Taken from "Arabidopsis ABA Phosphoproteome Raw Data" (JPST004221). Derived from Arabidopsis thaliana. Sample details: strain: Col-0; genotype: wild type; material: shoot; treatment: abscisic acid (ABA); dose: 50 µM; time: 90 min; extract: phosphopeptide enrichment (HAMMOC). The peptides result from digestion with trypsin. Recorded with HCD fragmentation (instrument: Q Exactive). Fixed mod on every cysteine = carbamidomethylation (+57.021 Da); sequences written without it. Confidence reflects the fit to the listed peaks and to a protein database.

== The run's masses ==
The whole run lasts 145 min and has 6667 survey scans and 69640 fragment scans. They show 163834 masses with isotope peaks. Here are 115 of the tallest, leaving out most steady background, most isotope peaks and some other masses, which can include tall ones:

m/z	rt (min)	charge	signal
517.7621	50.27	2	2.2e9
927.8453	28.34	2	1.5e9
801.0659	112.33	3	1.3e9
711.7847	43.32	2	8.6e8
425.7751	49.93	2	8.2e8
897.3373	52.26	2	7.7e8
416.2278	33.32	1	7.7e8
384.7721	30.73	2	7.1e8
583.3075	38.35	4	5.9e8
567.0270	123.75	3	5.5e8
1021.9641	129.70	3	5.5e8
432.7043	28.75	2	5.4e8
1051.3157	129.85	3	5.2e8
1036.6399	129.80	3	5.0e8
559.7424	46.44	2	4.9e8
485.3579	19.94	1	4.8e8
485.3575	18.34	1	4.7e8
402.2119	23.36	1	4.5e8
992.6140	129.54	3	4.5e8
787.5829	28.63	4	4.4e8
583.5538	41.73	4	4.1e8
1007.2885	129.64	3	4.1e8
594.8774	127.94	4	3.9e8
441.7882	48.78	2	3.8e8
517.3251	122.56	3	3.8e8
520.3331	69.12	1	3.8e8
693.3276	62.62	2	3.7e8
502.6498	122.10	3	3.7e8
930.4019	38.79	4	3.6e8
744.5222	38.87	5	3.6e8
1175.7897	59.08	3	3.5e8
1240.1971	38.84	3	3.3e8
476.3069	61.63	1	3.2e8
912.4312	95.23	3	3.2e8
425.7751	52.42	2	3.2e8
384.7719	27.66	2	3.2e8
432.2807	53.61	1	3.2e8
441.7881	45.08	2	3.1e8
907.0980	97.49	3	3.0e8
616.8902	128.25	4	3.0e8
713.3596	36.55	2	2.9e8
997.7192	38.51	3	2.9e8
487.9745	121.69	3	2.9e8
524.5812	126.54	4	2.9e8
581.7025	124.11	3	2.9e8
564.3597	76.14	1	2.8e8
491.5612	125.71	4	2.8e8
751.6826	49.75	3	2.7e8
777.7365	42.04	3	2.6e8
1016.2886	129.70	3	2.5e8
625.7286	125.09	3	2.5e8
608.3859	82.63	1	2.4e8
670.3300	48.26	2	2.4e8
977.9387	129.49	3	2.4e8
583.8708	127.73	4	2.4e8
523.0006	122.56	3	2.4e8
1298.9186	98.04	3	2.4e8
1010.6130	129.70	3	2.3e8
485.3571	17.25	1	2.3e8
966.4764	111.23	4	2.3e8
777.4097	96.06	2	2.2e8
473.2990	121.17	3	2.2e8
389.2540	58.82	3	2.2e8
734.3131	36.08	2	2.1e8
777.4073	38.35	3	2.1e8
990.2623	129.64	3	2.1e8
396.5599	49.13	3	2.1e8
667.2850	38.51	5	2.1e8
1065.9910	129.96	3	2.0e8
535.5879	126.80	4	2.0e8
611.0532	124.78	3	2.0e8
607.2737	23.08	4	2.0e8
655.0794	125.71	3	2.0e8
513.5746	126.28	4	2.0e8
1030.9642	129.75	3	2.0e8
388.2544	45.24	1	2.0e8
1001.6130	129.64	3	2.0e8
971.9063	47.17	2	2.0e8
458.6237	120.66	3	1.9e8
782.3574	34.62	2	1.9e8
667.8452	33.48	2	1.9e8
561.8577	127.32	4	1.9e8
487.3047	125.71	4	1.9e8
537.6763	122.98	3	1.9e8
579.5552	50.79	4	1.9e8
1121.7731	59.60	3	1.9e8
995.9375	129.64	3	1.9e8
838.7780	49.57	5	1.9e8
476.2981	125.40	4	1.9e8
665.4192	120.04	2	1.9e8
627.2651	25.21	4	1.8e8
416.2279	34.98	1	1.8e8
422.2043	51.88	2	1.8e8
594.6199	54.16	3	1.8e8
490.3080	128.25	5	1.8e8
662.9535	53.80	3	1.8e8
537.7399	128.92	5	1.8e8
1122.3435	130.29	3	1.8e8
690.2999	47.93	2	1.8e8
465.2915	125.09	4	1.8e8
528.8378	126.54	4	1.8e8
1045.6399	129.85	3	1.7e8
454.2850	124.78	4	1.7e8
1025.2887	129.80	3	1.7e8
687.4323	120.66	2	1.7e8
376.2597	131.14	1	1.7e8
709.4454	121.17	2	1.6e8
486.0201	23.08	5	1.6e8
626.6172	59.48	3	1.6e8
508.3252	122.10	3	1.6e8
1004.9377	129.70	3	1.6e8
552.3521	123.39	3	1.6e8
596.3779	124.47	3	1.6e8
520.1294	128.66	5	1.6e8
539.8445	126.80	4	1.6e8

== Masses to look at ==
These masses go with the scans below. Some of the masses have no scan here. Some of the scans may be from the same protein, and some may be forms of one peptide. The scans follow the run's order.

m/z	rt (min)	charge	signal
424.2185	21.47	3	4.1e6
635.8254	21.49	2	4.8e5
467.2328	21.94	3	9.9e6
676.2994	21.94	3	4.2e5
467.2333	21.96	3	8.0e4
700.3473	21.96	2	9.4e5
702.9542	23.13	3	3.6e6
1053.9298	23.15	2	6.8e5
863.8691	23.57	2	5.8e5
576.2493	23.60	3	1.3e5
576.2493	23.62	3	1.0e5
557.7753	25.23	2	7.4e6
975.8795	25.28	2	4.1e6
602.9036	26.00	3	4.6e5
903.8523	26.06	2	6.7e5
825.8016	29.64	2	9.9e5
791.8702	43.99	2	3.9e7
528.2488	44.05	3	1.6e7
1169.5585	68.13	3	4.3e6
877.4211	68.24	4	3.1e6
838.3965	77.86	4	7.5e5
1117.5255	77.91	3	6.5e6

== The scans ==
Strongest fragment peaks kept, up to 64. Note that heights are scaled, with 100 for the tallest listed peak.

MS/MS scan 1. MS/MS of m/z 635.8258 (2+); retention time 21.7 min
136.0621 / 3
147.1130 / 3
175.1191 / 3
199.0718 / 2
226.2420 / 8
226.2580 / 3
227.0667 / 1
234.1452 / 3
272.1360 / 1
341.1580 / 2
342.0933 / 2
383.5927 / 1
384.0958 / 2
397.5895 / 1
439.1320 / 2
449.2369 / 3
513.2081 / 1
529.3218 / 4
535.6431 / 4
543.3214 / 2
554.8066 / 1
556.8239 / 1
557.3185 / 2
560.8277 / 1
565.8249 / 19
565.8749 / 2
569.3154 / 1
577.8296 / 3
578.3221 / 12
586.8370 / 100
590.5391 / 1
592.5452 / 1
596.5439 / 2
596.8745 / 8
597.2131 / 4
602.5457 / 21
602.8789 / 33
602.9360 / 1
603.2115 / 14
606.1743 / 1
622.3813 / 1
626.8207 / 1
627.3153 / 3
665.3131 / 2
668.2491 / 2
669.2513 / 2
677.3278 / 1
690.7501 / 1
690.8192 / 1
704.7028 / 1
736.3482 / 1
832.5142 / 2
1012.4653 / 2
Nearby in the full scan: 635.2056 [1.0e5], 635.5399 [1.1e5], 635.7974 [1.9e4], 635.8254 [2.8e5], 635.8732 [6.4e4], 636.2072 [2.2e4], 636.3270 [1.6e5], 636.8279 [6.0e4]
Best candidate: DRS[Phospho]PLPPPRR
Assignment confidence: 0.95
Close rivals: -
Protein: Serrate RNA effector molecule (SE, Q9ZVD0)
Assignments: y1 at 175.1191, b2 at 272.1360, b3-H3PO4 at 341.1580, b3 at 439.1320, y9-H3PO4++ at 529.3218, y9-H2O++ at 569.3154, y9++ at 578.3221, parent-H3PO4++ at 586.8370, y5 at 622.3813, parent-H2O++ at 626.8207, parent-NH3++ at 627.3153, y7 at 832.5142

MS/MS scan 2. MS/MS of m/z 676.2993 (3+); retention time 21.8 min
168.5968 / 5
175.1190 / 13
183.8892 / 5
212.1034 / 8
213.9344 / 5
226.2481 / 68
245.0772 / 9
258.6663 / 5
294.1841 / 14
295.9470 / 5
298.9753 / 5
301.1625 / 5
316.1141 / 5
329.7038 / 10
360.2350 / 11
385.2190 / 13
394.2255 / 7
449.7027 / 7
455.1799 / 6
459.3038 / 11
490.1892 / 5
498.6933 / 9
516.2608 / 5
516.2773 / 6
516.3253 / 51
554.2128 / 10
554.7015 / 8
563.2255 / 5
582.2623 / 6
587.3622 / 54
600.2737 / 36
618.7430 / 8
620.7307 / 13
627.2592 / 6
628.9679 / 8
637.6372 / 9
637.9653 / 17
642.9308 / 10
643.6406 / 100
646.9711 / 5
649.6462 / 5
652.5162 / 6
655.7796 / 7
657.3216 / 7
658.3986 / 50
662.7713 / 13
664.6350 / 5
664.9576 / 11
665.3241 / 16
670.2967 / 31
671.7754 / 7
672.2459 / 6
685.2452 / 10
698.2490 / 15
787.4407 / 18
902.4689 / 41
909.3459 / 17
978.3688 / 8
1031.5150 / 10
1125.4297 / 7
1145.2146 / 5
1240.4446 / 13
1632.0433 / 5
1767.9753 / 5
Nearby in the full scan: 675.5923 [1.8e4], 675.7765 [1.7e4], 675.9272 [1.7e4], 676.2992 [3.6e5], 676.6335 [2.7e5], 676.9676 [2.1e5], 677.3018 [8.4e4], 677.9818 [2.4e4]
Best candidate: SGRTS[Phospho]EPNSEDEAAGVGKR
Assignment confidence: 0.60
Close rivals: SGRT[Phospho]SEPNSEDEAAGVGKR, 0.30; S[Phospho]GRTSEPNSEDEAAGVGKR, 0.05
The doubt is over which residue is modified.
Protein: Serrate RNA effector molecule (SE, Q9ZVD0)
Assignments under the best match: y1 at 175.1190, internal PN at 212.1034, internal ED at 245.0772, y5++ at 258.6663, y6++ at 294.1841, b3 at 301.1625, internal DEA at 316.1141, y7++ at 329.7038, y3 at 360.2350, y8-H2O++ at 385.2190, y8++ at 394.2255, b9-H3PO4++ at 449.7027, b8++ at 455.1799, y4 at 459.3038, b9++ at 498.6933, y10++ at 516.2608, y5 at 516.3253, b10-H2O++ at 554.2128, b10-NH3++ at 554.7015, y6 at 587.3622, b6-H3PO4 at 600.2737, b11++ at 620.7307, parent-H3PO4+++ at 643.6406, y7 at 658.3986, y13++ at 665.3241, parent-H2O+++ at 670.2967, b13-H3PO4++ at 671.7754, internal PNSEDE at 672.2459, b12++ at 685.2452, b6 at 698.2490, y8 at 787.4407, y9 at 902.4689, b8 at 909.3459, b9-H2O at 978.3688, y10 at 1031.5150, b10 at 1125.4297, b11 at 1240.4446

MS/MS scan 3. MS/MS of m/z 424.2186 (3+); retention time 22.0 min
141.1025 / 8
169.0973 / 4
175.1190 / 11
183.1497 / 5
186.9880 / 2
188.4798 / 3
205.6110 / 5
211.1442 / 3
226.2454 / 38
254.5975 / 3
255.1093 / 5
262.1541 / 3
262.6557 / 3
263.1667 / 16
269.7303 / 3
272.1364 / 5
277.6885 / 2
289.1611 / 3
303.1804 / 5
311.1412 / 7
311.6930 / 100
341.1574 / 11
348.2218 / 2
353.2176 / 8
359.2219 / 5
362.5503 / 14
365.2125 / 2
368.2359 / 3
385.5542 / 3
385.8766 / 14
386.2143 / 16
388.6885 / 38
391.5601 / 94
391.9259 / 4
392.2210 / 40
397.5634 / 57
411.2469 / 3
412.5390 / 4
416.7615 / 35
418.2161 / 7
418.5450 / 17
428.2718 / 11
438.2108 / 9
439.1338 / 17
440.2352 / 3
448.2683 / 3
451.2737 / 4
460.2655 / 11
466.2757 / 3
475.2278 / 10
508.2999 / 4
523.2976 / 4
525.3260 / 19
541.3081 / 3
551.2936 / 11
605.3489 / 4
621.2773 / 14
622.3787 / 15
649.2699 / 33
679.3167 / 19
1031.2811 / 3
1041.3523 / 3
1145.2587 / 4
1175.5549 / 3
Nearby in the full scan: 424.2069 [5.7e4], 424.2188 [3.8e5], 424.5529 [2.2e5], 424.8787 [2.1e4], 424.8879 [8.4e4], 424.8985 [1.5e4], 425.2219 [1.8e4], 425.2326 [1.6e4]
Same neutral mass as scan 1, in a different charge state and at about the same time. Recurring here: that scan's b2, b3, y1 and y5.
Best candidate: DRS[Phospho]PLPPPRR
Assignment confidence: 0.99
Close rivals: -
Protein: Serrate RNA effector molecule (SE, Q9ZVD0)
Assignments: y1 at 175.1190, internal PL-CO at 183.1497, internal PL at 211.1442, b2-NH3 at 255.1093, y4++ at 263.1667, b2 at 272.1364, y5-NH3++ at 303.1804, y5++ at 311.6930, b3-H3PO4 at 341.1574, y6++ at 368.2359, y9+++ at 385.8766, y9+++ 13C at 386.2143, parent-H3PO4+++ at 391.5601, y3-NH3 at 411.2469, y7++ at 416.7615, parent-H2O+++ at 418.2161, parent-NH3+++ at 418.5450, y3 at 428.2718, b4-H3PO4 at 438.2108, b3 at 439.1338, internal PPPR at 448.2683, y8-H3PO4++ at 451.2737, y4-NH3 at 508.2999, y4 at 525.3260, b5-H3PO4 at 551.2936, y5-NH3 at 605.3489, a5 at 621.2773, y5 at 622.3787, b5 at 649.2699

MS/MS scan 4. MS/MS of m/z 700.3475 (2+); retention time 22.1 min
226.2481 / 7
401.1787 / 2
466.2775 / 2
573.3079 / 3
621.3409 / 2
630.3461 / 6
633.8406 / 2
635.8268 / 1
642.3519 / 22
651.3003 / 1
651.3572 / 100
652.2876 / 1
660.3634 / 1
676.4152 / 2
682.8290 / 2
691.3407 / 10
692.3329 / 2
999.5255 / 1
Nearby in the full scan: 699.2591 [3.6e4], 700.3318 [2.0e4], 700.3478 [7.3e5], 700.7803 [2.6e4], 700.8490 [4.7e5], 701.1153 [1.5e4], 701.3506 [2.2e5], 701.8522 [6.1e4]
Best candidate: ERDRS[Phospho]PLPPPR
Assignment confidence: 0.90
Close rivals: -
Protein: Serrate RNA effector molecule (SE, Q9ZVD0)
Assignments: b3 at 401.1787, y4 at 466.2775, y10++ at 635.8268, parent-H3PO4++ at 651.3572, y6 at 676.4152, parent-H2O++ at 691.3407, y8 at 999.5255

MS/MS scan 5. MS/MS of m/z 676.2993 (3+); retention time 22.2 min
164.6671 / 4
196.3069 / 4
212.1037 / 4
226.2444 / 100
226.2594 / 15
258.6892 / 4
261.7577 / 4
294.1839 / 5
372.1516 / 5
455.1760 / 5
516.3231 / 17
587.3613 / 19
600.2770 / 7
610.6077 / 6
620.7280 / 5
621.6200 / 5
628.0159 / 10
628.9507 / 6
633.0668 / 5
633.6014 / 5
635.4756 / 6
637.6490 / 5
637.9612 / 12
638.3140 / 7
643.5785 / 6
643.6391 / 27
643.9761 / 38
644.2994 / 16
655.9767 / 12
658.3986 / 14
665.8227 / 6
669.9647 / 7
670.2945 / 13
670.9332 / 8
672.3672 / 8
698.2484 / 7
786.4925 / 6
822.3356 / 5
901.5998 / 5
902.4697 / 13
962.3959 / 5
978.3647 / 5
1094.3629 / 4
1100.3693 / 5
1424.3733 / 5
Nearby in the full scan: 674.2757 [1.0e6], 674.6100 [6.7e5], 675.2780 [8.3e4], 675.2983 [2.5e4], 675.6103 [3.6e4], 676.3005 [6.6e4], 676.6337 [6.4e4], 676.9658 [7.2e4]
Best candidate: SGRTS[Phospho]EPNSEDEAAGVGKR
Assignment confidence: 0.40
Close rivals: S[Phospho]GRTSEPNSEDEAAGVGKR, 0.30; SGRT[Phospho]SEPNSEDEAAGVGKR, 0.15
The doubt is over which residue is modified.
Protein: Serrate RNA effector molecule (SE, Q9ZVD0)
Assignments under the best match: y6++ at 294.1839, b8++ at 455.1760, y5 at 516.3231, y6 at 587.3613, b6-H3PO4 at 600.2770, b11++ at 620.7280, parent-H3PO4+++ at 643.6391, parent-H3PO4+++ 13C at 643.9761, y7 at 658.3986, parent-H2O+++ at 670.2945, b6 at 698.2484, y9 at 902.4697, b9-H2O at 978.3647

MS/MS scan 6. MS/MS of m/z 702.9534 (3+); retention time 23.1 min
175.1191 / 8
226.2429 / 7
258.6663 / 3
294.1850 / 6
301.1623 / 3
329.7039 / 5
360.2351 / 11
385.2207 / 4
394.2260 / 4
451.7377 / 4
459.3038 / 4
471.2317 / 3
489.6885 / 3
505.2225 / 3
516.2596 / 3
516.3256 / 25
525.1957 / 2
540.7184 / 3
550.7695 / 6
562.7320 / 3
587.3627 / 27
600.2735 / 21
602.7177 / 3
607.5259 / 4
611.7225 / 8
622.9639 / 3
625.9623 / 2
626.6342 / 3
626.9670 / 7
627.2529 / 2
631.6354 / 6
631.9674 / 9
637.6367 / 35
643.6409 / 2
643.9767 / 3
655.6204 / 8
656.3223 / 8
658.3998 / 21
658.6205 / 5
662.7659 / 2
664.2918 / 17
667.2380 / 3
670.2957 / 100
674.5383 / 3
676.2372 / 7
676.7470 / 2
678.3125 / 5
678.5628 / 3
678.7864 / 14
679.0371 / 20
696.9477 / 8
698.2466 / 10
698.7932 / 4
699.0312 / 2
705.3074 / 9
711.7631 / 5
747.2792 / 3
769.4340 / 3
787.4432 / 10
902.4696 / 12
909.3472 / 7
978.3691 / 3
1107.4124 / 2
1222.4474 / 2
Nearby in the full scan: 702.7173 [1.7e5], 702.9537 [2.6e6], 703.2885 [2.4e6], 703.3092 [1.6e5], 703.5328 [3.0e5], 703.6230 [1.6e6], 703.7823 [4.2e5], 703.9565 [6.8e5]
Best candidate: SGRTS[Phospho]EPNS[Phospho]EDEAAGVGKR
Assignment confidence: 0.55
Close rivals: SGRT[Phospho]SEPNS[Phospho]EDEAAGVGKR, 0.40
The doubt is over which residue is modified.
Protein: Serrate RNA effector molecule (SE, Q9ZVD0)
Assignments under the best match: y1 at 175.1191, y5++ at 258.6663, y6++ at 294.1850, b3 at 301.1623, y7++ at 329.7039, y3 at 360.2351, y8-H2O++ at 385.2207, y8++ at 394.2260, y9++ at 451.7377, y4 at 459.3038, b5-H3PO4 at 471.2317, b9-H3PO4++ at 489.6885, y10++ at 516.2596, y5 at 516.3256, y11-H3PO4++ at 550.7695, y6 at 587.3627, b6-H3PO4 at 600.2735, b11-H3PO4++ at 611.7225, y13-H3PO4++ at 656.3223, y7 at 658.3998, parent-H3PO4+++ at 670.2957, b12-H3PO4++ at 676.2372, parent-H2O+++ at 696.9477, b6 at 698.2466, y13++ at 705.3074, b13-H3PO4++ at 711.7631, b14-H3PO4++ at 747.2792, y8-H2O at 769.4340, y8 at 787.4432, y9 at 902.4696, b8 at 909.3472, b9-H3PO4 at 978.3691, b10-H3PO4 at 1107.4124, b11-H3PO4 at 1222.4474

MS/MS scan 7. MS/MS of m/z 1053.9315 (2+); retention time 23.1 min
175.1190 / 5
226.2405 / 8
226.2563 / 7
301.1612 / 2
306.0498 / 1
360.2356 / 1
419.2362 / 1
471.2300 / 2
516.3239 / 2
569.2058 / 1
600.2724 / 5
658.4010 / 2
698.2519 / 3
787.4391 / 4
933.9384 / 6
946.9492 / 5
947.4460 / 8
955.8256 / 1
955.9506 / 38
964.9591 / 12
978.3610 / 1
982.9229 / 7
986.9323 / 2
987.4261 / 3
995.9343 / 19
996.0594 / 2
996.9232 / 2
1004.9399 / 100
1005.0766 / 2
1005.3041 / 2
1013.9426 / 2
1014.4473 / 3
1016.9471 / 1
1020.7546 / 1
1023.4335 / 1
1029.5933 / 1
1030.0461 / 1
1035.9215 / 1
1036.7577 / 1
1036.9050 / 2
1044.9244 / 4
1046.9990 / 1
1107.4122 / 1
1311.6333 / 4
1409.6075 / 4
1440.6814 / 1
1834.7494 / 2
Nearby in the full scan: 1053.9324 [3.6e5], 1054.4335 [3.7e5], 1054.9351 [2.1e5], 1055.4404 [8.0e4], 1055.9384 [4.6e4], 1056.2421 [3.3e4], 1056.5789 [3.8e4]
Best candidate: SGRTS[Phospho]EPNS[Phospho]EDEAAGVGKR
Assignment confidence: 0.60
Close rivals: SGRT[Phospho]SEPNS[Phospho]EDEAAGVGKR, 0.30; S[Phospho]GRTSEPNS[Phospho]EDEAAGVGKR, 0.10
The doubt is over which residue is modified.
Protein: Serrate RNA effector molecule (SE, Q9ZVD0)
Assignments under the best match: y1 at 175.1190, b3 at 301.1612, y3 at 360.2356, b5-H3PO4 at 471.2300, y5 at 516.3239, b5 at 569.2058, b6-H3PO4 at 600.2724, y7 at 658.4010, b6 at 698.2519, y8 at 787.4391, b9-H3PO4 at 978.3610, parent-H3PO4++ at 1004.9399, parent-H2O++ at 1044.9244, b10-H3PO4 at 1107.4122, y13-H3PO4 at 1311.6333, y13 at 1409.6075, y14-H3PO4 at 1440.6814, b18-H3PO4 at 1834.7494

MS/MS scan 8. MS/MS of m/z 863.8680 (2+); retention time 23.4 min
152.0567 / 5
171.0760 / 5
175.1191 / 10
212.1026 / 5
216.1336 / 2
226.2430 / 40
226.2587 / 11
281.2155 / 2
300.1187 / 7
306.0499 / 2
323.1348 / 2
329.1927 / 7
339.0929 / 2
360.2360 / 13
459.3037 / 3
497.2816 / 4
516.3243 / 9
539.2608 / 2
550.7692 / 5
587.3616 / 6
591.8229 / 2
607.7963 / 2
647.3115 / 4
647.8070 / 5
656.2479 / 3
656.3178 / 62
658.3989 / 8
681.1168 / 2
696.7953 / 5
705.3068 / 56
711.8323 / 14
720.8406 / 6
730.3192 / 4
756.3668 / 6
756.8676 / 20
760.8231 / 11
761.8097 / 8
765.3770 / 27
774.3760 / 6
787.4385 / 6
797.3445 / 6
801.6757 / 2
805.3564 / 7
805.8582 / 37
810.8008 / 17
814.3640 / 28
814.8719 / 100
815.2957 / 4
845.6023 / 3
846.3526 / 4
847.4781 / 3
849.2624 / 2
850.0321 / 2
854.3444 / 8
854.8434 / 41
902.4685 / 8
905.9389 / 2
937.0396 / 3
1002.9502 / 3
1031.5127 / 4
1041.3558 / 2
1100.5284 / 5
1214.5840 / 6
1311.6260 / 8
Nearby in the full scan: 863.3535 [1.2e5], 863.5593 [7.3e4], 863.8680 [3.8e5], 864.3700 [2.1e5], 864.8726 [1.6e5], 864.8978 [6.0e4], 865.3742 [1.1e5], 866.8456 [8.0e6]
Best candidate: TSEPNS[Phospho]EDEAAGVGKR
Assignment confidence: 0.99
Close rivals: -
Protein: Serrate RNA effector molecule (SE, Q9ZVD0)
Assignments: b2-H2O at 171.0760, y1 at 175.1191, internal PN at 212.1026, b3-H2O at 300.1187, y3 at 360.2360, y4 at 459.3037, y5 at 516.3243, y11-H3PO4++ at 550.7692, y6 at 587.3616, y12-H3PO4++ at 607.7963, y13-H3PO4++ at 656.3178, y7 at 658.3989, y13-NH3++ at 696.7953, y13++ at 705.3068, y14-H3PO4++ at 720.8406, y14-H2O++ at 760.8231, y8 at 787.4385, parent-H3PO4++ at 814.8719, y9 at 902.4685, y10 at 1031.5127, y11-H3PO4 at 1100.5284, y12-H3PO4 at 1214.5840, y13-H3PO4 at 1311.6260

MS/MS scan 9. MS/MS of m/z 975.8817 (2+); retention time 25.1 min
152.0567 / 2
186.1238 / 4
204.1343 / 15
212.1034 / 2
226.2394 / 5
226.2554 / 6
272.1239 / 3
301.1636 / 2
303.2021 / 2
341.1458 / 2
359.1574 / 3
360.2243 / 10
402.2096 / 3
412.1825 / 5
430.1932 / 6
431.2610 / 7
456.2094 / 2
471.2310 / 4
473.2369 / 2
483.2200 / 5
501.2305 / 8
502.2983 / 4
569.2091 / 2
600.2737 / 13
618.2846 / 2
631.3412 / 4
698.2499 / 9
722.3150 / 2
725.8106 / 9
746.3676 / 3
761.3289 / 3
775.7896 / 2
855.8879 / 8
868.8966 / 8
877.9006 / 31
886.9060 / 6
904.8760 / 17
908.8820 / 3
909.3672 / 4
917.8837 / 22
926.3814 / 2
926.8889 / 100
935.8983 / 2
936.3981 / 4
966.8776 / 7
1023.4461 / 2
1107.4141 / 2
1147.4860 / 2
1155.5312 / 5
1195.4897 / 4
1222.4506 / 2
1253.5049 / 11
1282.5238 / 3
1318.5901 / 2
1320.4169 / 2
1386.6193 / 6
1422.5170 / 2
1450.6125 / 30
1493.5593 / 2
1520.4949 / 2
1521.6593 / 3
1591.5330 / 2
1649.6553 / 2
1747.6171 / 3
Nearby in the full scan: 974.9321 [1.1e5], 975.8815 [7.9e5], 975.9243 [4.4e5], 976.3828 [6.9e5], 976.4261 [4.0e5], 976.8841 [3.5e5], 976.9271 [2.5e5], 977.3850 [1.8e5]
Best candidate: SGRTS[Phospho]EPNS[Phospho]EDEAAGVGK
Assignment confidence: 0.95
Close rivals: -
Protein: Serrate RNA effector molecule (SE, Q9ZVD0)
Assignments: y2-H2O at 186.1238, y2 at 204.1343, internal PN at 212.1034, internal EAA at 272.1239, b3 at 301.1636, y3 at 303.2021, internal EPN at 341.1458, y4 at 360.2243, b4 at 402.2096, y5 at 431.2610, b5-H3PO4 at 471.2310, y6 at 502.2983, b5 at 569.2091, b6-H3PO4 at 600.2737, y7 at 631.3412, b6 at 698.2499, y8 at 746.3676, b15-H3PO4++ at 775.7896, parent-H3PO4++ at 926.8889, parent-H2O++ at 966.8776, b10-H3PO4 at 1107.4141, y12-H3PO4 at 1155.5312, y12 at 1253.5049, b11 at 1320.4169, b13-H3PO4 at 1422.5170, b14-H3PO4 at 1493.5593, b13 at 1520.4949, b14 at 1591.5330, b16-H3PO4 at 1649.6553, b16 at 1747.6171

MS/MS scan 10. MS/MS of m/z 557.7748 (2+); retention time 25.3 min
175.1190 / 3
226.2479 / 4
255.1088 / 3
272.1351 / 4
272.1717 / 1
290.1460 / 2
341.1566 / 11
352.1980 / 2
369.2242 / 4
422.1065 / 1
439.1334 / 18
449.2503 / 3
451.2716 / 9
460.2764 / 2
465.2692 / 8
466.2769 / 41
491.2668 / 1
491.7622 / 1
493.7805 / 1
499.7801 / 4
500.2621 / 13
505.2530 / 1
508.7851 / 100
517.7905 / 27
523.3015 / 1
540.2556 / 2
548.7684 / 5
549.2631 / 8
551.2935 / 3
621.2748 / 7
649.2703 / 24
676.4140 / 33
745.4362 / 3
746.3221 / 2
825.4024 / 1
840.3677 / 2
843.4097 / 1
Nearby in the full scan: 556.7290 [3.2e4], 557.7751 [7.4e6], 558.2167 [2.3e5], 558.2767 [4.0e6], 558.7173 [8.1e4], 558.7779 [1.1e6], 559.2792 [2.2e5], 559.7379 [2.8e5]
Against scan 3, this peptide measures about 156.10 Da lighter. Recurring here: scan 3's b2, b3, b5 and y1. Moved by the same mass: scan 3's y3 to 272.1717 (y2 here), y4 to 369.2242 (y3 here), y5 to 466.2769 (y4 here).
Best candidate: DRS[Phospho]PLPPPR
Assignment confidence: 0.99
Close rivals: -
Protein: Serrate RNA effector molecule (SE, Q9ZVD0)
Assignments: y1 at 175.1190, b2-NH3 at 255.1088, b2 at 272.1351, y2 at 272.1717, b3-H3PO4 at 341.1566, y3-NH3 at 352.1980, y3 at 369.2242, b3-NH3 at 422.1065, b3 at 439.1334, y4-NH3 at 449.2503, y8-H3PO4++ at 451.2716, y4 at 466.2769, y8++ at 500.2621, parent-H3PO4++ at 508.7851, parent-H2O++ at 548.7684, parent-NH3++ at 549.2631, b5-H3PO4 at 551.2935, a5 at 621.2748, b5 at 649.2703, y6 at 676.4140, y7-H3PO4 at 745.4362, b6 at 746.3221, y7-H2O at 825.4024, y7 at 843.4097

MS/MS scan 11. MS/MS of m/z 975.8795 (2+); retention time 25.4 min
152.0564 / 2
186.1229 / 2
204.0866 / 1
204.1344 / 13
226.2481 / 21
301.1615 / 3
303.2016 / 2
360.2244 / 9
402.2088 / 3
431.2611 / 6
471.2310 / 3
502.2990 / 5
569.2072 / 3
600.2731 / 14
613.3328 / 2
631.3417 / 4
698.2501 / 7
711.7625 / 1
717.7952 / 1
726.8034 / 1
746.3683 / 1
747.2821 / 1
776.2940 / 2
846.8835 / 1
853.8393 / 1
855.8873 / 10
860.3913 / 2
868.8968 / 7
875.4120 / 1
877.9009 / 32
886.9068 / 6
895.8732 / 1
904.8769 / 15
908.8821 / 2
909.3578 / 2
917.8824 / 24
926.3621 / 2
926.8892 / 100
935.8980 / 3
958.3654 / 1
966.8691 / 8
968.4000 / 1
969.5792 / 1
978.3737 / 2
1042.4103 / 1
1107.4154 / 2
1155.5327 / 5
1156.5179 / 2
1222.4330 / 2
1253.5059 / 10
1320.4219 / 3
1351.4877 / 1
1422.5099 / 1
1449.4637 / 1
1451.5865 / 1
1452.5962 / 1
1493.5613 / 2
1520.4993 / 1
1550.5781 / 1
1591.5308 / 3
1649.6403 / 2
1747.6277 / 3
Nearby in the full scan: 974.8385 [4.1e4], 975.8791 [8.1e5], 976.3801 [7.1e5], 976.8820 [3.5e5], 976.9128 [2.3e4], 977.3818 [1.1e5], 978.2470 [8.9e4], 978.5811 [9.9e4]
The same precursor as scan 9 and at about the same time. Recurring here: scan 9's y2, y3, y4, y5, y6, y7, y8 and y12.
Best candidate: SGRTS[Phospho]EPNS[Phospho]EDEAAGVGK
Assignment confidence: 0.95
Close rivals: -
Protein: Serrate RNA effector molecule (SE, Q9ZVD0)
Assignments: y2-H2O at 186.1229, y2 at 204.1344, b3 at 301.1615, y3 at 303.2016, y4 at 360.2244, b4 at 402.2088, y5 at 431.2611, b5-H3PO4 at 471.2310, y6 at 502.2990, b5 at 569.2072, b6-H3PO4 at 600.2731, y7-H2O at 613.3328, y7 at 631.3417, b6 at 698.2501, b13-H3PO4++ at 711.7625, y8 at 746.3683, b14-H3PO4++ at 747.2821, b17-H3PO4++ at 853.8393, y9 at 875.4120, parent-H3PO4++ at 926.8892, parent-H2O++ at 966.8691, b9-H3PO4 at 978.3737, y10 at 1042.4103, b10-H3PO4 at 1107.4154, y12-H3PO4 at 1155.5327, b11-H3PO4 at 1222.4330, y12 at 1253.5059, b11 at 1320.4219, b12-H3PO4 at 1351.4877, b13-H3PO4 at 1422.5099, b12 at 1449.4637, b14-H3PO4 at 1493.5613, b13 at 1520.4993, b15-H3PO4 at 1550.5781, b14 at 1591.5308, b16-H3PO4 at 1649.6403, b16 at 1747.6277

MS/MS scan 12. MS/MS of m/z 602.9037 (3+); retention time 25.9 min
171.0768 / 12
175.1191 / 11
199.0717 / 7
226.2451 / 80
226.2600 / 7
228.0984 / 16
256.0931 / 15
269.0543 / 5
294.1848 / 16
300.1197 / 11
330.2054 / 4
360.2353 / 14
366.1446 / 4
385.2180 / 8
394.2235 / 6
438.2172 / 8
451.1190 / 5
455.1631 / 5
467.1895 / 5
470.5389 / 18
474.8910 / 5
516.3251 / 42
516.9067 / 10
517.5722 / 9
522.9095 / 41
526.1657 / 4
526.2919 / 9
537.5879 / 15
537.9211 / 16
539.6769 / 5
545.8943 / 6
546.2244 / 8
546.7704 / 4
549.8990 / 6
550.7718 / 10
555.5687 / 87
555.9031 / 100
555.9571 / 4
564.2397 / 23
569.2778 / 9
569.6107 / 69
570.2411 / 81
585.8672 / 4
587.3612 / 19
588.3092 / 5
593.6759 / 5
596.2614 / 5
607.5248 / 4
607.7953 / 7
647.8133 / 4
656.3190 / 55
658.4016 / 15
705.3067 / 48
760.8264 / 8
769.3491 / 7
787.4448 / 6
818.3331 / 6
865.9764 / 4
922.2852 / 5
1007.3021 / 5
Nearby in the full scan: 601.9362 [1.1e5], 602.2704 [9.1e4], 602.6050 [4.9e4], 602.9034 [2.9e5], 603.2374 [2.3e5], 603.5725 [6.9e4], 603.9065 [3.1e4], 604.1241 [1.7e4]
Compared with scan 8, the neutral mass is about 79.97 Da heavier. The peaks in common include scan 8's y1, y3, y5, y6, y7, y8 and y13++.
Best candidate: T[Phospho]SEPNS[Phospho]EDEAAGVGKR
Assignment confidence: 0.50
Close rivals: TS[Phospho]EPNS[Phospho]EDEAAGVGKR, 0.45
The doubt is over which residue is modified.
Protein: Serrate RNA effector molecule (SE, Q9ZVD0)
Assignments under the best match: b2-H3PO4 at 171.0768, y1 at 175.1191, b2 at 269.0543, y6++ at 294.1848, b3-H3PO4 at 300.1197, y3 at 360.2353, y8-H2O++ at 385.2180, y8++ at 394.2235, y13+++ at 470.5389, y5 at 516.3251, y11-H3PO4++ at 550.7718, parent-H3PO4+++ at 570.2411, y6 at 587.3612, y12-H3PO4++ at 607.7953, y13-H3PO4++ at 656.3190, y7 at 658.4016, y13++ at 705.3067, y14-H2O++ at 760.8264, y8 at 787.4448, b8-H3PO4 at 922.2852

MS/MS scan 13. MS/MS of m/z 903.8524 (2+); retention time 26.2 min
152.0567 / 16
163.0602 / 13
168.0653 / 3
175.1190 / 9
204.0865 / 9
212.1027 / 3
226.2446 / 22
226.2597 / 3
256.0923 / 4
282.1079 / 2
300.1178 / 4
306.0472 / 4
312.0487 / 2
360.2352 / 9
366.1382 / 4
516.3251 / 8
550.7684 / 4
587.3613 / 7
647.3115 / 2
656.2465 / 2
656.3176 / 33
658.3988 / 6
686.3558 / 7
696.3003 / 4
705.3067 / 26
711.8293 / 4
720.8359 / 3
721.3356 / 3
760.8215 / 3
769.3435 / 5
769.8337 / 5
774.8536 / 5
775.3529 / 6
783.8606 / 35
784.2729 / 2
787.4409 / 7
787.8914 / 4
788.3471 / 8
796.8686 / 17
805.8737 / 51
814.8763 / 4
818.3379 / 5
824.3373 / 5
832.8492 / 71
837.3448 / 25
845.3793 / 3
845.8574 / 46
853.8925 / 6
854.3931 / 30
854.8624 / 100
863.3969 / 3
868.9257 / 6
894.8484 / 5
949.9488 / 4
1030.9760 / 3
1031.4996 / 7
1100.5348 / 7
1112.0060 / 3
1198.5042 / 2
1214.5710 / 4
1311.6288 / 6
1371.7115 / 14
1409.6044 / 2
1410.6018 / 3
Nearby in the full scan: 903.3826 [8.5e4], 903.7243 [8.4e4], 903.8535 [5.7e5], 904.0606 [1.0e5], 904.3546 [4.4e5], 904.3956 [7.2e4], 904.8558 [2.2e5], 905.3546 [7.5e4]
Against scan 8, the neutral mass is about 79.97 Da heavier. Shared peaks include scan 8's y1, y3, y5, y6, y7, y8 and y13++.
Best candidate: TS[Phospho]EPNS[Phospho]EDEAAGVGKR
Assignment confidence: 0.60
Close rivals: T[Phospho]SEPNS[Phospho]EDEAAGVGKR, 0.40
The doubt is over which residue is modified.
Protein: Serrate RNA effector molecule (SE, Q9ZVD0)
Assignments under the best match: y1 at 175.1190, b3-H3PO4 at 300.1178, y3 at 360.2352, y5 at 516.3251, y11-H3PO4++ at 550.7684, y6 at 587.3613, y13-H3PO4++ at 656.3176, y7 at 658.3988, y13-H2O++ at 696.3003, y13++ at 705.3067, y14-H3PO4++ at 720.8359, y14-H3PO4++ 13C at 721.3356, y14-H2O++ at 760.8215, y14++ at 769.8337, y8 at 787.4409, parent-H3PO4++ at 854.8624, parent-H2O++ at 894.8484, y11-H3PO4 at 1100.5348, y11 at 1198.5042, y12-H3PO4 at 1214.5710, y13-H3PO4 at 1311.6288, y13 at 1409.6044, y13 13C at 1410.6018

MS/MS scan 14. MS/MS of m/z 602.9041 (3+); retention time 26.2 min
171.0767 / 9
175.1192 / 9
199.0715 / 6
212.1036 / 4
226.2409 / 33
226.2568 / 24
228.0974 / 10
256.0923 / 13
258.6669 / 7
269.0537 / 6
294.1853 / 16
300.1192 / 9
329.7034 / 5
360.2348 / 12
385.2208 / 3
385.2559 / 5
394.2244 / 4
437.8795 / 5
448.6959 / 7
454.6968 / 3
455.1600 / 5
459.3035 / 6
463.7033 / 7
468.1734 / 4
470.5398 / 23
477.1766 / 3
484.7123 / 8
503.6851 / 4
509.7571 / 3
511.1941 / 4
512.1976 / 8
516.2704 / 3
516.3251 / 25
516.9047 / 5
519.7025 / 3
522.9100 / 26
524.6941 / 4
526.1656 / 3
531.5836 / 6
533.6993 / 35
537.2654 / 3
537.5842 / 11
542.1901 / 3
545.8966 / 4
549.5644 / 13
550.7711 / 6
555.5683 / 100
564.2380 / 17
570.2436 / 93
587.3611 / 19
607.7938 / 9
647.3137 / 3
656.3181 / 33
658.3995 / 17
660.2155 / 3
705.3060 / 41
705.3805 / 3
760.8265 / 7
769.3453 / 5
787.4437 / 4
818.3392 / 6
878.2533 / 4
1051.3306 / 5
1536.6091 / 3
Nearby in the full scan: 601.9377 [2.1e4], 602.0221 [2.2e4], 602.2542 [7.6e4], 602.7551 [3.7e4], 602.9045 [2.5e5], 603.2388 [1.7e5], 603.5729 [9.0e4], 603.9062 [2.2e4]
Compared with scan 8, the neutral mass is about 79.97 Da heavier. The peaks in common include that scan's y1, y3, y4, y5, y6, y7, y8 and y13++.
Best candidate: TS[Phospho]EPNS[Phospho]EDEAAGVGKR
Assignment confidence: 0.50
Close rivals: T[Phospho]SEPNS[Phospho]EDEAAGVGKR, 0.45
The doubt is over which residue is modified.
Protein: Serrate RNA effector molecule (SE, Q9ZVD0)
Assignments under the best match: b2-H3PO4 at 171.0767, y1 at 175.1192, internal PN at 212.1036, y5++ at 258.6669, b2 at 269.0537, y6++ at 294.1853, b3-H3PO4 at 300.1192, y7++ at 329.7034, y3 at 360.2348, y8-H2O++ at 385.2208, y8++ at 394.2244, y4 at 459.3035, y13+++ at 470.5398, y5 at 516.3251, y11-H3PO4++ at 550.7711, parent-H3PO4+++ at 570.2436, y6 at 587.3611, y12-H3PO4++ at 607.7938, y13-H3PO4++ at 656.3181, y7 at 658.3995, y13++ at 705.3060, y14-H2O++ at 760.8265, y8 at 787.4437, b9-H3PO4 at 1051.3306

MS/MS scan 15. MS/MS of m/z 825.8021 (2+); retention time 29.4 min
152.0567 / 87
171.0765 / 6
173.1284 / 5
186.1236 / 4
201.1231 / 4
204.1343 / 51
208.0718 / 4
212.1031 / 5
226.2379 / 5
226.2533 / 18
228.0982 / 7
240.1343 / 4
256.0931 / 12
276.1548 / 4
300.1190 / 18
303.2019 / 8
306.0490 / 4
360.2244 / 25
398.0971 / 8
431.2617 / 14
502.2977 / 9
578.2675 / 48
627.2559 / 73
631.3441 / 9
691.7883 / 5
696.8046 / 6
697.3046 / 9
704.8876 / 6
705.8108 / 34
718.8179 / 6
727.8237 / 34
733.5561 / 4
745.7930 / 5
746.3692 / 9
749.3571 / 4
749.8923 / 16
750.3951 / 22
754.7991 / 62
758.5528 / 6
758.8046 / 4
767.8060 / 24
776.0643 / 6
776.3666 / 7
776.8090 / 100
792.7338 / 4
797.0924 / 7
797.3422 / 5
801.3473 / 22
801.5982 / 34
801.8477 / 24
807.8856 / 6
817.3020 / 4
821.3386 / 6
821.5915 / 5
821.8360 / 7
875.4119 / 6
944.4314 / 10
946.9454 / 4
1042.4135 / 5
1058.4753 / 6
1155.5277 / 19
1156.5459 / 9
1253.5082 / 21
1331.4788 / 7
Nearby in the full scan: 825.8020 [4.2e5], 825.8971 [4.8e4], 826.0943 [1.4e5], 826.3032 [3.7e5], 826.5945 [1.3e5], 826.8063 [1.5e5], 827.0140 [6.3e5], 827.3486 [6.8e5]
Compared with scan 11, the neutral mass is about 300.15 Da lighter. Recurring here: scan 11's y4, y5, y6, y7, y8, y9, y10 and y12. Moved by the same mass: that scan's b6 to 398.0971 (b3 here).
Best candidate: TS[Phospho]EPNS[Phospho]EDEAAGVGK
Assignment confidence: 0.55
Close rivals: T[Phospho]SEPNS[Phospho]EDEAAGVGK, 0.45
The doubt is over which residue is modified.
Protein: Serrate RNA effector molecule (SE, Q9ZVD0)
Assignments under the best match: b2-H3PO4 at 171.0765, y2-H2O at 186.1236, y2 at 204.1343, internal PN at 212.1031, b3-H3PO4 at 300.1190, y3 at 303.2019, y4 at 360.2244, b3 at 398.0971, y5 at 431.2617, y6 at 502.2977, y12-H3PO4++ at 578.2675, y12++ at 627.2559, y7 at 631.3441, y8 at 746.3692, parent-H3PO4++ at 776.8090, y9 at 875.4119, y10-H3PO4 at 944.4314, y10 at 1042.4135, y11-H3PO4 at 1058.4753, y12-H3PO4 at 1155.5277, y12 at 1253.5082

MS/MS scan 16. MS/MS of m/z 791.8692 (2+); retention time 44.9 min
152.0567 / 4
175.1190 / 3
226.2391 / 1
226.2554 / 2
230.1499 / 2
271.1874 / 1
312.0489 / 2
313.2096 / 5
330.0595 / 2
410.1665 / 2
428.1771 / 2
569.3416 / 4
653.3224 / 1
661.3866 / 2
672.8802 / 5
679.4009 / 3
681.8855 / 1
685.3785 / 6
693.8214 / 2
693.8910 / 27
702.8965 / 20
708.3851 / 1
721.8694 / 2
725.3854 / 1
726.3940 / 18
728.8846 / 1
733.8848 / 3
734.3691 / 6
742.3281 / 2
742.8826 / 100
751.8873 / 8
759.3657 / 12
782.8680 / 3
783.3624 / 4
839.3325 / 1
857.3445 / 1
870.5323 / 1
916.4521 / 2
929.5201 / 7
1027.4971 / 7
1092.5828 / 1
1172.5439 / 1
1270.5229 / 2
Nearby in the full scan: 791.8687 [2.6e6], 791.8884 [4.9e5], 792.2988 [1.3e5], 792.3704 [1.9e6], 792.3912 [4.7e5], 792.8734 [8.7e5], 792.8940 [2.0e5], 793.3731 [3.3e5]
Best candidate: RRPS[Phospho]LS[Phospho]PPPPYR
Assignment confidence: 0.90
Close rivals: -
Protein: Serrate RNA effector molecule (SE, Q9ZVD0)
Assignments: y1 at 175.1190, b2 at 313.2096, y6 at 726.3940, parent-H3PO4++ at 742.8826, b6-H3PO4 at 759.3657, parent-H2O++ at 782.8680, parent-NH3++ at 783.3624, b6-H2O at 839.3325, b6 at 857.3445, y10-H3PO4 at 1172.5439, y10 at 1270.5229

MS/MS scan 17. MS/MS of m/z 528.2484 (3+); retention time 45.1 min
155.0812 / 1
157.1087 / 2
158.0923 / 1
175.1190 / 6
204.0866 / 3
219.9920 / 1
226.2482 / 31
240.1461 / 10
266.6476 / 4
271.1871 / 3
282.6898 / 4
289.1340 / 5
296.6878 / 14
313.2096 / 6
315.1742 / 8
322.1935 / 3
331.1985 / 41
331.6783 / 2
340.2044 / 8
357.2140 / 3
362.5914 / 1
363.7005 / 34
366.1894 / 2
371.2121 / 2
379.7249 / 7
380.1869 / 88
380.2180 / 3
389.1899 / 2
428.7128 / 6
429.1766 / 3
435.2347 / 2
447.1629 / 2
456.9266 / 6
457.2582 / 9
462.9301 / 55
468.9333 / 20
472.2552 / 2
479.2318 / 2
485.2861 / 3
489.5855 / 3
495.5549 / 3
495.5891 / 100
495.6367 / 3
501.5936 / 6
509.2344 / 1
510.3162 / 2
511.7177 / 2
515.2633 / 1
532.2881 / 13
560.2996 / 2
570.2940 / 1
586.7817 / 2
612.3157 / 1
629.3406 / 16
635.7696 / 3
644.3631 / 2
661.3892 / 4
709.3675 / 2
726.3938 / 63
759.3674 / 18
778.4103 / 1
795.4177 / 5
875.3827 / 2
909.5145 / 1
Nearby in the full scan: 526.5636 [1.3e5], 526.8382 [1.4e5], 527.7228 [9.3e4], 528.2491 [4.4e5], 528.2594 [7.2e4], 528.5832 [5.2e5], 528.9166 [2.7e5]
Same neutral mass as scan 16, at another charge and at about the same time. Recurring here: that scan's b2, y1 and y6.
Best candidate: RRPS[Phospho]LS[Phospho]PPPPYR
Assignment confidence: 0.99
Close rivals: -
Protein: Serrate RNA effector molecule (SE, Q9ZVD0)
Assignments: b2++ at 157.1087, y1-NH3 at 158.0923, y1 at 175.1190, b4-H3PO4++ at 240.1461, y4++ at 266.6476, b4++ at 289.1340, b5-H3PO4++ at 296.6878, b2 at 313.2096, y5++ at 315.1742, y6++ at 363.7005, b6-H3PO4++ at 380.1869, b7-H3PO4++ at 428.7128, b6++ at 429.1766, y3 at 435.2347, parent-H3PO4+++ at 495.5891, y4-NH3 at 515.2633, y4 at 532.2881, y10-H3PO4++ at 586.7817, y5-NH3 at 612.3157, y5 at 629.3406, y10++ at 635.7696, y6-NH3 at 709.3675, y6 at 726.3938, b6-H3PO4 at 759.3674, y7-H3PO4 at 795.4177, y7-H2O at 875.3827

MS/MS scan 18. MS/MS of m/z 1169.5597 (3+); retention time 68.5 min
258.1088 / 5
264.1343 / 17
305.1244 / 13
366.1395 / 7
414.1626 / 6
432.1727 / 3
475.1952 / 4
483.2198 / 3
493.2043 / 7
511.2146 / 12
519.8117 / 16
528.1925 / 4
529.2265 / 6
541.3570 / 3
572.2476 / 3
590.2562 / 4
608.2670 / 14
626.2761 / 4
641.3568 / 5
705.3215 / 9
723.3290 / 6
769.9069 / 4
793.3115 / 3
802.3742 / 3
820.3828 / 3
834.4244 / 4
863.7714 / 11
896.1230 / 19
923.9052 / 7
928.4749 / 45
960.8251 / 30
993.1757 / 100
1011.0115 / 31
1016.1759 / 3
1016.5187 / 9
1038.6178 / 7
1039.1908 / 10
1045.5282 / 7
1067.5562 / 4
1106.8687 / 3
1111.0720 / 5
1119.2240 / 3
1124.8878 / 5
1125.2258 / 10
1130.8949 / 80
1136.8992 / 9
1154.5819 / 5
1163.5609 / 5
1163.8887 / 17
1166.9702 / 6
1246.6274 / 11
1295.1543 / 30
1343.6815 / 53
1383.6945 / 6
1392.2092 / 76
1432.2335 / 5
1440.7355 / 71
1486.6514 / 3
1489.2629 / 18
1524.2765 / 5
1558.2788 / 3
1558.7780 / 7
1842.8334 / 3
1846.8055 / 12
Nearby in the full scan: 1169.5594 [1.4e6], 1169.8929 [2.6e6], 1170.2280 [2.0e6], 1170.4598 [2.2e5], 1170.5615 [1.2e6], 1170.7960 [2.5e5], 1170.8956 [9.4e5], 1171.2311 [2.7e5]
Best candidate: STSSS[Phospho]PPPPPPSSSLPQQEQEQDQQQLPLRR
Assignment confidence: 0.45
Close rivals: S[Phospho]TSSSPPPPPPSSSLPQQEQEQDQQQLPLRR, 0.30; STSS[Phospho]SPPPPPPSSSLPQQEQEQDQQQLPLRR, 0.10; STS[Phospho]SSPPPPPPSSSLPQQEQEQDQQQLPLRR, 0.10
The doubt is over which residue is modified.
Protein: Serrate RNA effector molecule (SE, Q9ZVD0)
Assignments under the best match: b3-H2O at 258.1088, b5-H3PO4 at 432.1727, internal PQQE at 483.2198, y8++ at 519.8117, b6-H3PO4 at 529.2265, y4 at 541.3570, b7-H3PO4 at 626.2761, y10++ at 641.3568, b8-H3PO4 at 723.3290, y12++ at 769.9069, b9-H3PO4 at 820.3828, y13++ at 834.4244, y16++ at 1011.0115, y8 at 1038.6178, y17++ at 1067.5562, y29+++ at 1106.8687, y18++ at 1111.0720, parent-H3PO4+++ at 1136.8992, y19++ at 1154.5819, parent-H2O+++ at 1163.5609, parent-NH3+++ at 1163.8887, y21++ at 1246.6274, y22++ at 1295.1543, y23++ at 1343.6815, y24-NH3++ at 1383.6945, y24++ at 1392.2092, y25-NH3++ at 1432.2335, y25++ at 1440.7355, b15 at 1486.6514, y26++ at 1489.2629

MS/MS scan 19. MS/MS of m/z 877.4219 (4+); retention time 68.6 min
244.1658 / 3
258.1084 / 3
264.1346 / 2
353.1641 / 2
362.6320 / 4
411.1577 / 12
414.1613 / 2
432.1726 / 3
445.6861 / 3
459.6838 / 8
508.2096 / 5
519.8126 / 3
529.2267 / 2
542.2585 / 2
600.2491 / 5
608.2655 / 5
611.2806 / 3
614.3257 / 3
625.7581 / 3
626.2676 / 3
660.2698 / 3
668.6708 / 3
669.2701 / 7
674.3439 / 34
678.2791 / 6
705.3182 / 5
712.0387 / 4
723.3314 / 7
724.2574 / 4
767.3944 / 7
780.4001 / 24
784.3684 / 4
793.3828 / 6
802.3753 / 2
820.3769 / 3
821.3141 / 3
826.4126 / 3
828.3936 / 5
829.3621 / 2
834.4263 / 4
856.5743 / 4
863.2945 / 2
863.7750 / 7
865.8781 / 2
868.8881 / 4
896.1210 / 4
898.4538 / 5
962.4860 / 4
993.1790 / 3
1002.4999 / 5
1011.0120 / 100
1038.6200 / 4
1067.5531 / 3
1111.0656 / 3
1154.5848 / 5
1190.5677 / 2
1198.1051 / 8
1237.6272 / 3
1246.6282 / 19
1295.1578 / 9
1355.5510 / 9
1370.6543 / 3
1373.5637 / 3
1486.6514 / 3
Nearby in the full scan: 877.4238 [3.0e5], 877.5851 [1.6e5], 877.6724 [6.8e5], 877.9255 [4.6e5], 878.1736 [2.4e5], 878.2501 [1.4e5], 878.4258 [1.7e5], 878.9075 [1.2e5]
Best candidate: STSSS[Phospho]PPPPPPSSSLPQQEQEQDQQQLPLRR
Assignment confidence: 0.50
Close rivals: S[Phospho]TSSSPPPPPPSSSLPQQEQEQDQQQLPLRR, 0.30; STSS[Phospho]SPPPPPPSSSLPQQEQEQDQQQLPLRR, 0.10; STS[Phospho]SSPPPPPPSSSLPQQEQEQDQQQLPLRR, 0.05
The doubt is over which residue is modified.
Protein: Serrate RNA effector molecule (SE, Q9ZVD0)
Assignments under the best match: b3-H2O at 258.1084, b5-H3PO4 at 432.1726, y8++ at 519.8126, b6-H3PO4 at 529.2267, internal PQQEQ at 611.2806, y16+++ at 674.3439, y17+++ at 712.0387, b8-H3PO4 at 723.3314, b7 at 724.2574, b9-H3PO4 at 820.3769, b8 at 821.3141, y13++ at 834.4263, y22+++ at 863.7750, y23+++ at 896.1210, y14++ at 898.4538, y15++ at 962.4860, y26+++ at 993.1790, y16-NH3++ at 1002.4999, y16++ at 1011.0120, y8 at 1038.6200, y17++ at 1067.5531, y18++ at 1111.0656, y19++ at 1154.5848, y20++ at 1198.1051, y21-H2O++ at 1237.6272, y21++ at 1246.6282, y22++ at 1295.1578, b14-H2O at 1355.5510, b14 at 1373.5637, b15 at 1486.6514

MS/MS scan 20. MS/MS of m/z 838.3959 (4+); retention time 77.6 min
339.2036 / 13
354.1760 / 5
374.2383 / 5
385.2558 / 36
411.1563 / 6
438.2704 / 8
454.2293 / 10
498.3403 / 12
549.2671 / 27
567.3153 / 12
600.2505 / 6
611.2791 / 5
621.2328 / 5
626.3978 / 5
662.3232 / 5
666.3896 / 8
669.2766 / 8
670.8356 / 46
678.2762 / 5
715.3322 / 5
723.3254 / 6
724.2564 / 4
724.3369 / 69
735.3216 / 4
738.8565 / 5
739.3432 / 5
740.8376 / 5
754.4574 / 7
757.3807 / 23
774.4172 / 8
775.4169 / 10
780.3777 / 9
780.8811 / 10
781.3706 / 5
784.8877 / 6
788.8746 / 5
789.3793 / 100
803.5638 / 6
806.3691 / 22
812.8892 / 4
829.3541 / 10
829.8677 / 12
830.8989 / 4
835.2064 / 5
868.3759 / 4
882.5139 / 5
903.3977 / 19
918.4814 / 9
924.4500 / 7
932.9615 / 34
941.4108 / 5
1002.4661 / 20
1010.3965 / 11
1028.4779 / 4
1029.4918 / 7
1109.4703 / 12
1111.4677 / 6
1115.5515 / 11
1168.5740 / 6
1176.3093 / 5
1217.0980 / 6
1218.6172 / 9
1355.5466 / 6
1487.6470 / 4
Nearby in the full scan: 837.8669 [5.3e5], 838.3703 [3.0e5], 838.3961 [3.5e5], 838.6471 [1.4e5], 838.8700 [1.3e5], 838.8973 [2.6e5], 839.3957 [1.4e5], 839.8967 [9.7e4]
Best candidate: STSSS[Phospho]PPPPPPSSSLPQQEQEQDQQQLPLR
Assignment confidence: 0.45
Close rivals: S[Phospho]TSSSPPPPPPSSSLPQQEQEQDQQQLPLR, 0.15; STSS[Phospho]SPPPPPPSSSLPQQEQEQDQQQLPLR, 0.15; STS[Phospho]SSPPPPPPSSSLPQQEQEQDQQQLPLR, 0.10
The doubt is over which residue is modified.
Protein: Serrate RNA effector molecule (SE, Q9ZVD0)
Assignments under the best match: y3 at 385.2558, y4 at 498.3403, y5 at 626.3978, b8-H3PO4 at 723.3254, b7 at 724.2564, y6 at 754.4574, y7 at 882.5139, y15-NH3++ at 924.4500, y15++ at 932.9615, y20++ at 1168.5740, y21++ at 1217.0980, b14-H2O at 1355.5466

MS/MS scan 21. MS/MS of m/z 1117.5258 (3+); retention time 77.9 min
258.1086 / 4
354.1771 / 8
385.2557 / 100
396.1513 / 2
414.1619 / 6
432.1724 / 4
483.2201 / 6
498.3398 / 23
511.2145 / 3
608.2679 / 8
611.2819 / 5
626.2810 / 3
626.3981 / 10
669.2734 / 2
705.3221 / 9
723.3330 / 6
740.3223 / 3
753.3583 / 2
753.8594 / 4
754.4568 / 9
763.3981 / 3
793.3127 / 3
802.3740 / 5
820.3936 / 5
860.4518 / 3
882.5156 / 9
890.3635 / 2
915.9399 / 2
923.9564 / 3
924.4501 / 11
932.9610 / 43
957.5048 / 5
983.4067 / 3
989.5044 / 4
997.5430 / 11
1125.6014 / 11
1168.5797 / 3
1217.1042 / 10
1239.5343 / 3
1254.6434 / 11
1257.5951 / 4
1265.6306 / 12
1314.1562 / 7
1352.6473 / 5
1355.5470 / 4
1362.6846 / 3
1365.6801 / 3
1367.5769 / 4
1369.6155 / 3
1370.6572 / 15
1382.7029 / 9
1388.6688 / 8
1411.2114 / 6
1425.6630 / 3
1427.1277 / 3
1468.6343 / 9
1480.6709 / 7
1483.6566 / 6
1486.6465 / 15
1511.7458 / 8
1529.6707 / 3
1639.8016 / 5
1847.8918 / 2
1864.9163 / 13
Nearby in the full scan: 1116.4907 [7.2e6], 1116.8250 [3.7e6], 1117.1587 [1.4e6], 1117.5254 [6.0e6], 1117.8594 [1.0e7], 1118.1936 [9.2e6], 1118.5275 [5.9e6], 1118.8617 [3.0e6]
Best candidate: STSSS[Phospho]PPPPPPSSSLPQQEQEQDQQQLPLR
Assignment confidence: 0.40
Close rivals: S[Phospho]TSSSPPPPPPSSSLPQQEQEQDQQQLPLR, 0.25; STS[Phospho]SSPPPPPPSSSLPQQEQEQDQQQLPLR, 0.15; STSS[Phospho]SPPPPPPSSSLPQQEQEQDQQQLPLR, 0.15
The doubt is over which residue is modified.
Protein: Serrate RNA effector molecule (SE, Q9ZVD0)
Assignments under the best match: b3-H2O at 258.1086, internal PQQ at 354.1771, y3 at 385.2557, b5-H3PO4 at 432.1724, internal PQQE at 483.2201, y4 at 498.3398, internal PQQEQ at 611.2819, b7-H3PO4 at 626.2810, y5 at 626.3981, b8-H3PO4 at 723.3330, internal PQQEQE at 740.3223, y6 at 754.4568, y7 at 882.5156, y15-H2O++ at 923.9564, y15-NH3++ at 924.4501, y15++ at 932.9610, y16++ at 989.5044, y8 at 997.5430, y9 at 1125.6014, y20++ at 1168.5797, y21++ at 1217.1042, y10 at 1254.6434, y22++ at 1265.6306, y23++ at 1314.1562, b14-H2O at 1355.5470, y24++ at 1362.6846, y11-NH3 at 1365.6801, y11 at 1382.7029, b15-H3PO4 at 1388.6688, y25++ at 1411.2114, b15-H2O at 1468.6343, b15 at 1486.6465, y12 at 1511.7458, y13 at 1639.8016, y15-NH3 at 1847.8918, y15 at 1864.9163

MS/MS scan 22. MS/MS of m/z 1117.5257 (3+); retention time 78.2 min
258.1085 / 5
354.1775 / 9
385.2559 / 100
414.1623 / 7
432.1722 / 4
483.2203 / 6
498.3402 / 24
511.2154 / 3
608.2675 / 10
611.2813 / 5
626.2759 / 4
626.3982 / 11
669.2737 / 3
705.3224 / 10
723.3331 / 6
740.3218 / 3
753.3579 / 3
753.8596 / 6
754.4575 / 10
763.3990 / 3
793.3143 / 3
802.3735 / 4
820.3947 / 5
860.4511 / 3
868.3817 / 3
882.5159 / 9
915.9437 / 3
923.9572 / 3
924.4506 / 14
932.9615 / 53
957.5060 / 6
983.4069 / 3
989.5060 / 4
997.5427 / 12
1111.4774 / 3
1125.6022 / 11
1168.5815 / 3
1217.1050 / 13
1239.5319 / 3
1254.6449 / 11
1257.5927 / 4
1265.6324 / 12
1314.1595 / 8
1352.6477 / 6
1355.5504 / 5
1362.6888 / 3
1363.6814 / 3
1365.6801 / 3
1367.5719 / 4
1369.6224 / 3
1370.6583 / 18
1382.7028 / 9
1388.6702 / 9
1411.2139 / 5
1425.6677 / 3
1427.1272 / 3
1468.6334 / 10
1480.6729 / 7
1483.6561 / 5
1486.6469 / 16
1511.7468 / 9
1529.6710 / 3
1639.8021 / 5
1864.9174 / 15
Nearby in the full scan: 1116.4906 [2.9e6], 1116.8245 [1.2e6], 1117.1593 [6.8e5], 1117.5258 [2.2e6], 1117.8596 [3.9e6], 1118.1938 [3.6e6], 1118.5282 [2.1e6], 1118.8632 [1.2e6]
Best candidate: STSSS[Phospho]PPPPPPSSSLPQQEQEQDQQQLPLR
Assignment confidence: 0.45
Close rivals: S[Phospho]TSSSPPPPPPSSSLPQQEQEQDQQQLPLR, 0.20; STS[Phospho]SSPPPPPPSSSLPQQEQEQDQQQLPLR, 0.15; STSS[Phospho]SPPPPPPSSSLPQQEQEQDQQQLPLR, 0.15
The doubt is over which residue is modified.
Protein: Serrate RNA effector molecule (SE, Q9ZVD0)
Assignments under the best match: b3-H2O at 258.1085, internal PQQ at 354.1775, y3 at 385.2559, b5-H3PO4 at 432.1722, internal PQQE at 483.2203, y4 at 498.3402, internal PQQEQ at 611.2813, b7-H3PO4 at 626.2759, y5 at 626.3982, b8-H3PO4 at 723.3331, internal PQQEQE at 740.3218, y6 at 754.4575, y7 at 882.5159, y15-H2O++ at 923.9572, y15-NH3++ at 924.4506, y15++ at 932.9615, y16++ at 989.5060, y8 at 997.5427, y9 at 1125.6022, y20++ at 1168.5815, y21++ at 1217.1050, y10 at 1254.6449, y22++ at 1265.6324, y23++ at 1314.1595, b14-H2O at 1355.5504, y24++ at 1362.6888, y11-NH3 at 1365.6801, y11 at 1382.7028, b15-H3PO4 at 1388.6702, y25++ at 1411.2139, b15-H2O at 1468.6334, b15 at 1486.6469, y12 at 1511.7468, y13 at 1639.8021, y15 at 1864.9174

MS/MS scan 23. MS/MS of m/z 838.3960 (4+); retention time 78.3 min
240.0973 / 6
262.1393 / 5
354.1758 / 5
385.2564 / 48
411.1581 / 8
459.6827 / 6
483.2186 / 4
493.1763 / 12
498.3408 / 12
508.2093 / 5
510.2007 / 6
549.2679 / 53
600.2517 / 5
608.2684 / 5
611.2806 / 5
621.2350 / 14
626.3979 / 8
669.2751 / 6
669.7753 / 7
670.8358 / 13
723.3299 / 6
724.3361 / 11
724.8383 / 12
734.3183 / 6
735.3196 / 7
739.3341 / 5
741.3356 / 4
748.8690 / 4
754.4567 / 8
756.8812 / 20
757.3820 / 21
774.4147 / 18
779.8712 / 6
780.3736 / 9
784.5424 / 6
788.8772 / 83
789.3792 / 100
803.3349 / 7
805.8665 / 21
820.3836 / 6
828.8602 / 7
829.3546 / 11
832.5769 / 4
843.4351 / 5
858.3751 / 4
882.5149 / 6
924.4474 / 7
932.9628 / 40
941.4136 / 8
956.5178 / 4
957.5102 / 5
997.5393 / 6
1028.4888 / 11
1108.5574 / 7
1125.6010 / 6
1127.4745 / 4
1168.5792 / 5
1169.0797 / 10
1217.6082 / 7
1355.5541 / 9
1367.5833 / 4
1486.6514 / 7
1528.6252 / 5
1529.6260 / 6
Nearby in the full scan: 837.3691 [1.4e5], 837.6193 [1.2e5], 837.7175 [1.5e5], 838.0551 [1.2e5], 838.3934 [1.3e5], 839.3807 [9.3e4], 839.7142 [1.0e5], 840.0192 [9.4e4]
Best candidate: STSSS[Phospho]PPPPPPSSSLPQQEQEQDQQQLPLR
Assignment confidence: 0.45
Close rivals: S[Phospho]TSSSPPPPPPSSSLPQQEQEQDQQQLPLR, 0.20; STSS[Phospho]SPPPPPPSSSLPQQEQEQDQQQLPLR, 0.10; STS[Phospho]SSPPPPPPSSSLPQQEQEQDQQQLPLR, 0.10
The doubt is over which residue is modified.
Protein: Serrate RNA effector molecule (SE, Q9ZVD0)
Assignments under the best match: internal PQQ at 354.1758, y3 at 385.2564, internal PQQE at 483.2186, y4 at 498.3408, internal PQQEQ at 611.2806, y5 at 626.3979, b8-H3PO4 at 723.3299, y6 at 754.4567, b9-H3PO4 at 820.3836, y7 at 882.5149, y15-NH3++ at 924.4474, y15++ at 932.9628, y8 at 997.5393, y9 at 1125.6010, y20++ at 1168.5792, y20++ 13C at 1169.0797, b14-H2O at 1355.5541, b15 at 1486.6514

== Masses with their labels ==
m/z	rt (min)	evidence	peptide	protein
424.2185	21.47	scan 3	DRS[Phospho]PLPPPRR	SE
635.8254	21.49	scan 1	DRS[Phospho]PLPPPRR	SE
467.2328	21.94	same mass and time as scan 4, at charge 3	ERDRS[Phospho]PLPPPR	SE
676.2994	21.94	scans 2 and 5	SGRTS[Phospho]EPNSEDEAAGVGKR (site uncertain)	SE
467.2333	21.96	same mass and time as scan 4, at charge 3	ERDRS[Phospho]PLPPPR	SE
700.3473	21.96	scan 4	ERDRS[Phospho]PLPPPR	SE
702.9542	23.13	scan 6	SGRTS[Phospho]EPNS[Phospho]EDEAAGVGKR (site uncertain)	SE
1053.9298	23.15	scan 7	SGRTS[Phospho]EPNS[Phospho]EDEAAGVGKR (site uncertain)	SE
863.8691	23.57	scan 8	TSEPNS[Phospho]EDEAAGVGKR	SE
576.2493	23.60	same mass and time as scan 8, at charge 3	TSEPNS[Phospho]EDEAAGVGKR	SE
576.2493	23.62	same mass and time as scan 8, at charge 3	TSEPNS[Phospho]EDEAAGVGKR	SE
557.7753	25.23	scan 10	DRS[Phospho]PLPPPR	SE
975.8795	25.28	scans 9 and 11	SGRTS[Phospho]EPNS[Phospho]EDEAAGVGK	SE
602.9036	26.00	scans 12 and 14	T[Phospho]SEPNS[Phospho]EDEAAGVGKR (site uncertain)	SE
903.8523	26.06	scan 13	TS[Phospho]EPNS[Phospho]EDEAAGVGKR (site uncertain)	SE
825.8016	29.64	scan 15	TS[Phospho]EPNS[Phospho]EDEAAGVGK (site uncertain)	SE
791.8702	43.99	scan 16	RRPS[Phospho]LS[Phospho]PPPPYR	SE
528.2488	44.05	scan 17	RRPS[Phospho]LS[Phospho]PPPPYR	SE
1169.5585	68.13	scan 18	STSSS[Phospho]PPPPPPSSSLPQQEQEQDQQQLPLRR (site uncertain)	SE
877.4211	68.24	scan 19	STSSS[Phospho]PPPPPPSSSLPQQEQEQDQQQLPLRR (site uncertain)	SE
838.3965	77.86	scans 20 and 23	STSSS[Phospho]PPPPPPSSSLPQQEQEQDQQQLPLR (site uncertain)	SE
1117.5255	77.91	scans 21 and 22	STSSS[Phospho]PPPPPPSSSLPQQEQEQDQQQLPLR (site uncertain)	SE

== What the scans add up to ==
- Scans 1, 2, 3, 4, 5, 6, 7, 8, 9, 10, 11, 12, 13, 14, 15, 16, 17, 18, 19, 20, 21, 22 and 23: 10 peptides of Serrate RNA effector molecule (SE, Q9ZVD0). These scans cover residues 20-50, 72-83, 87-98 and 291-309 of its 720 residues.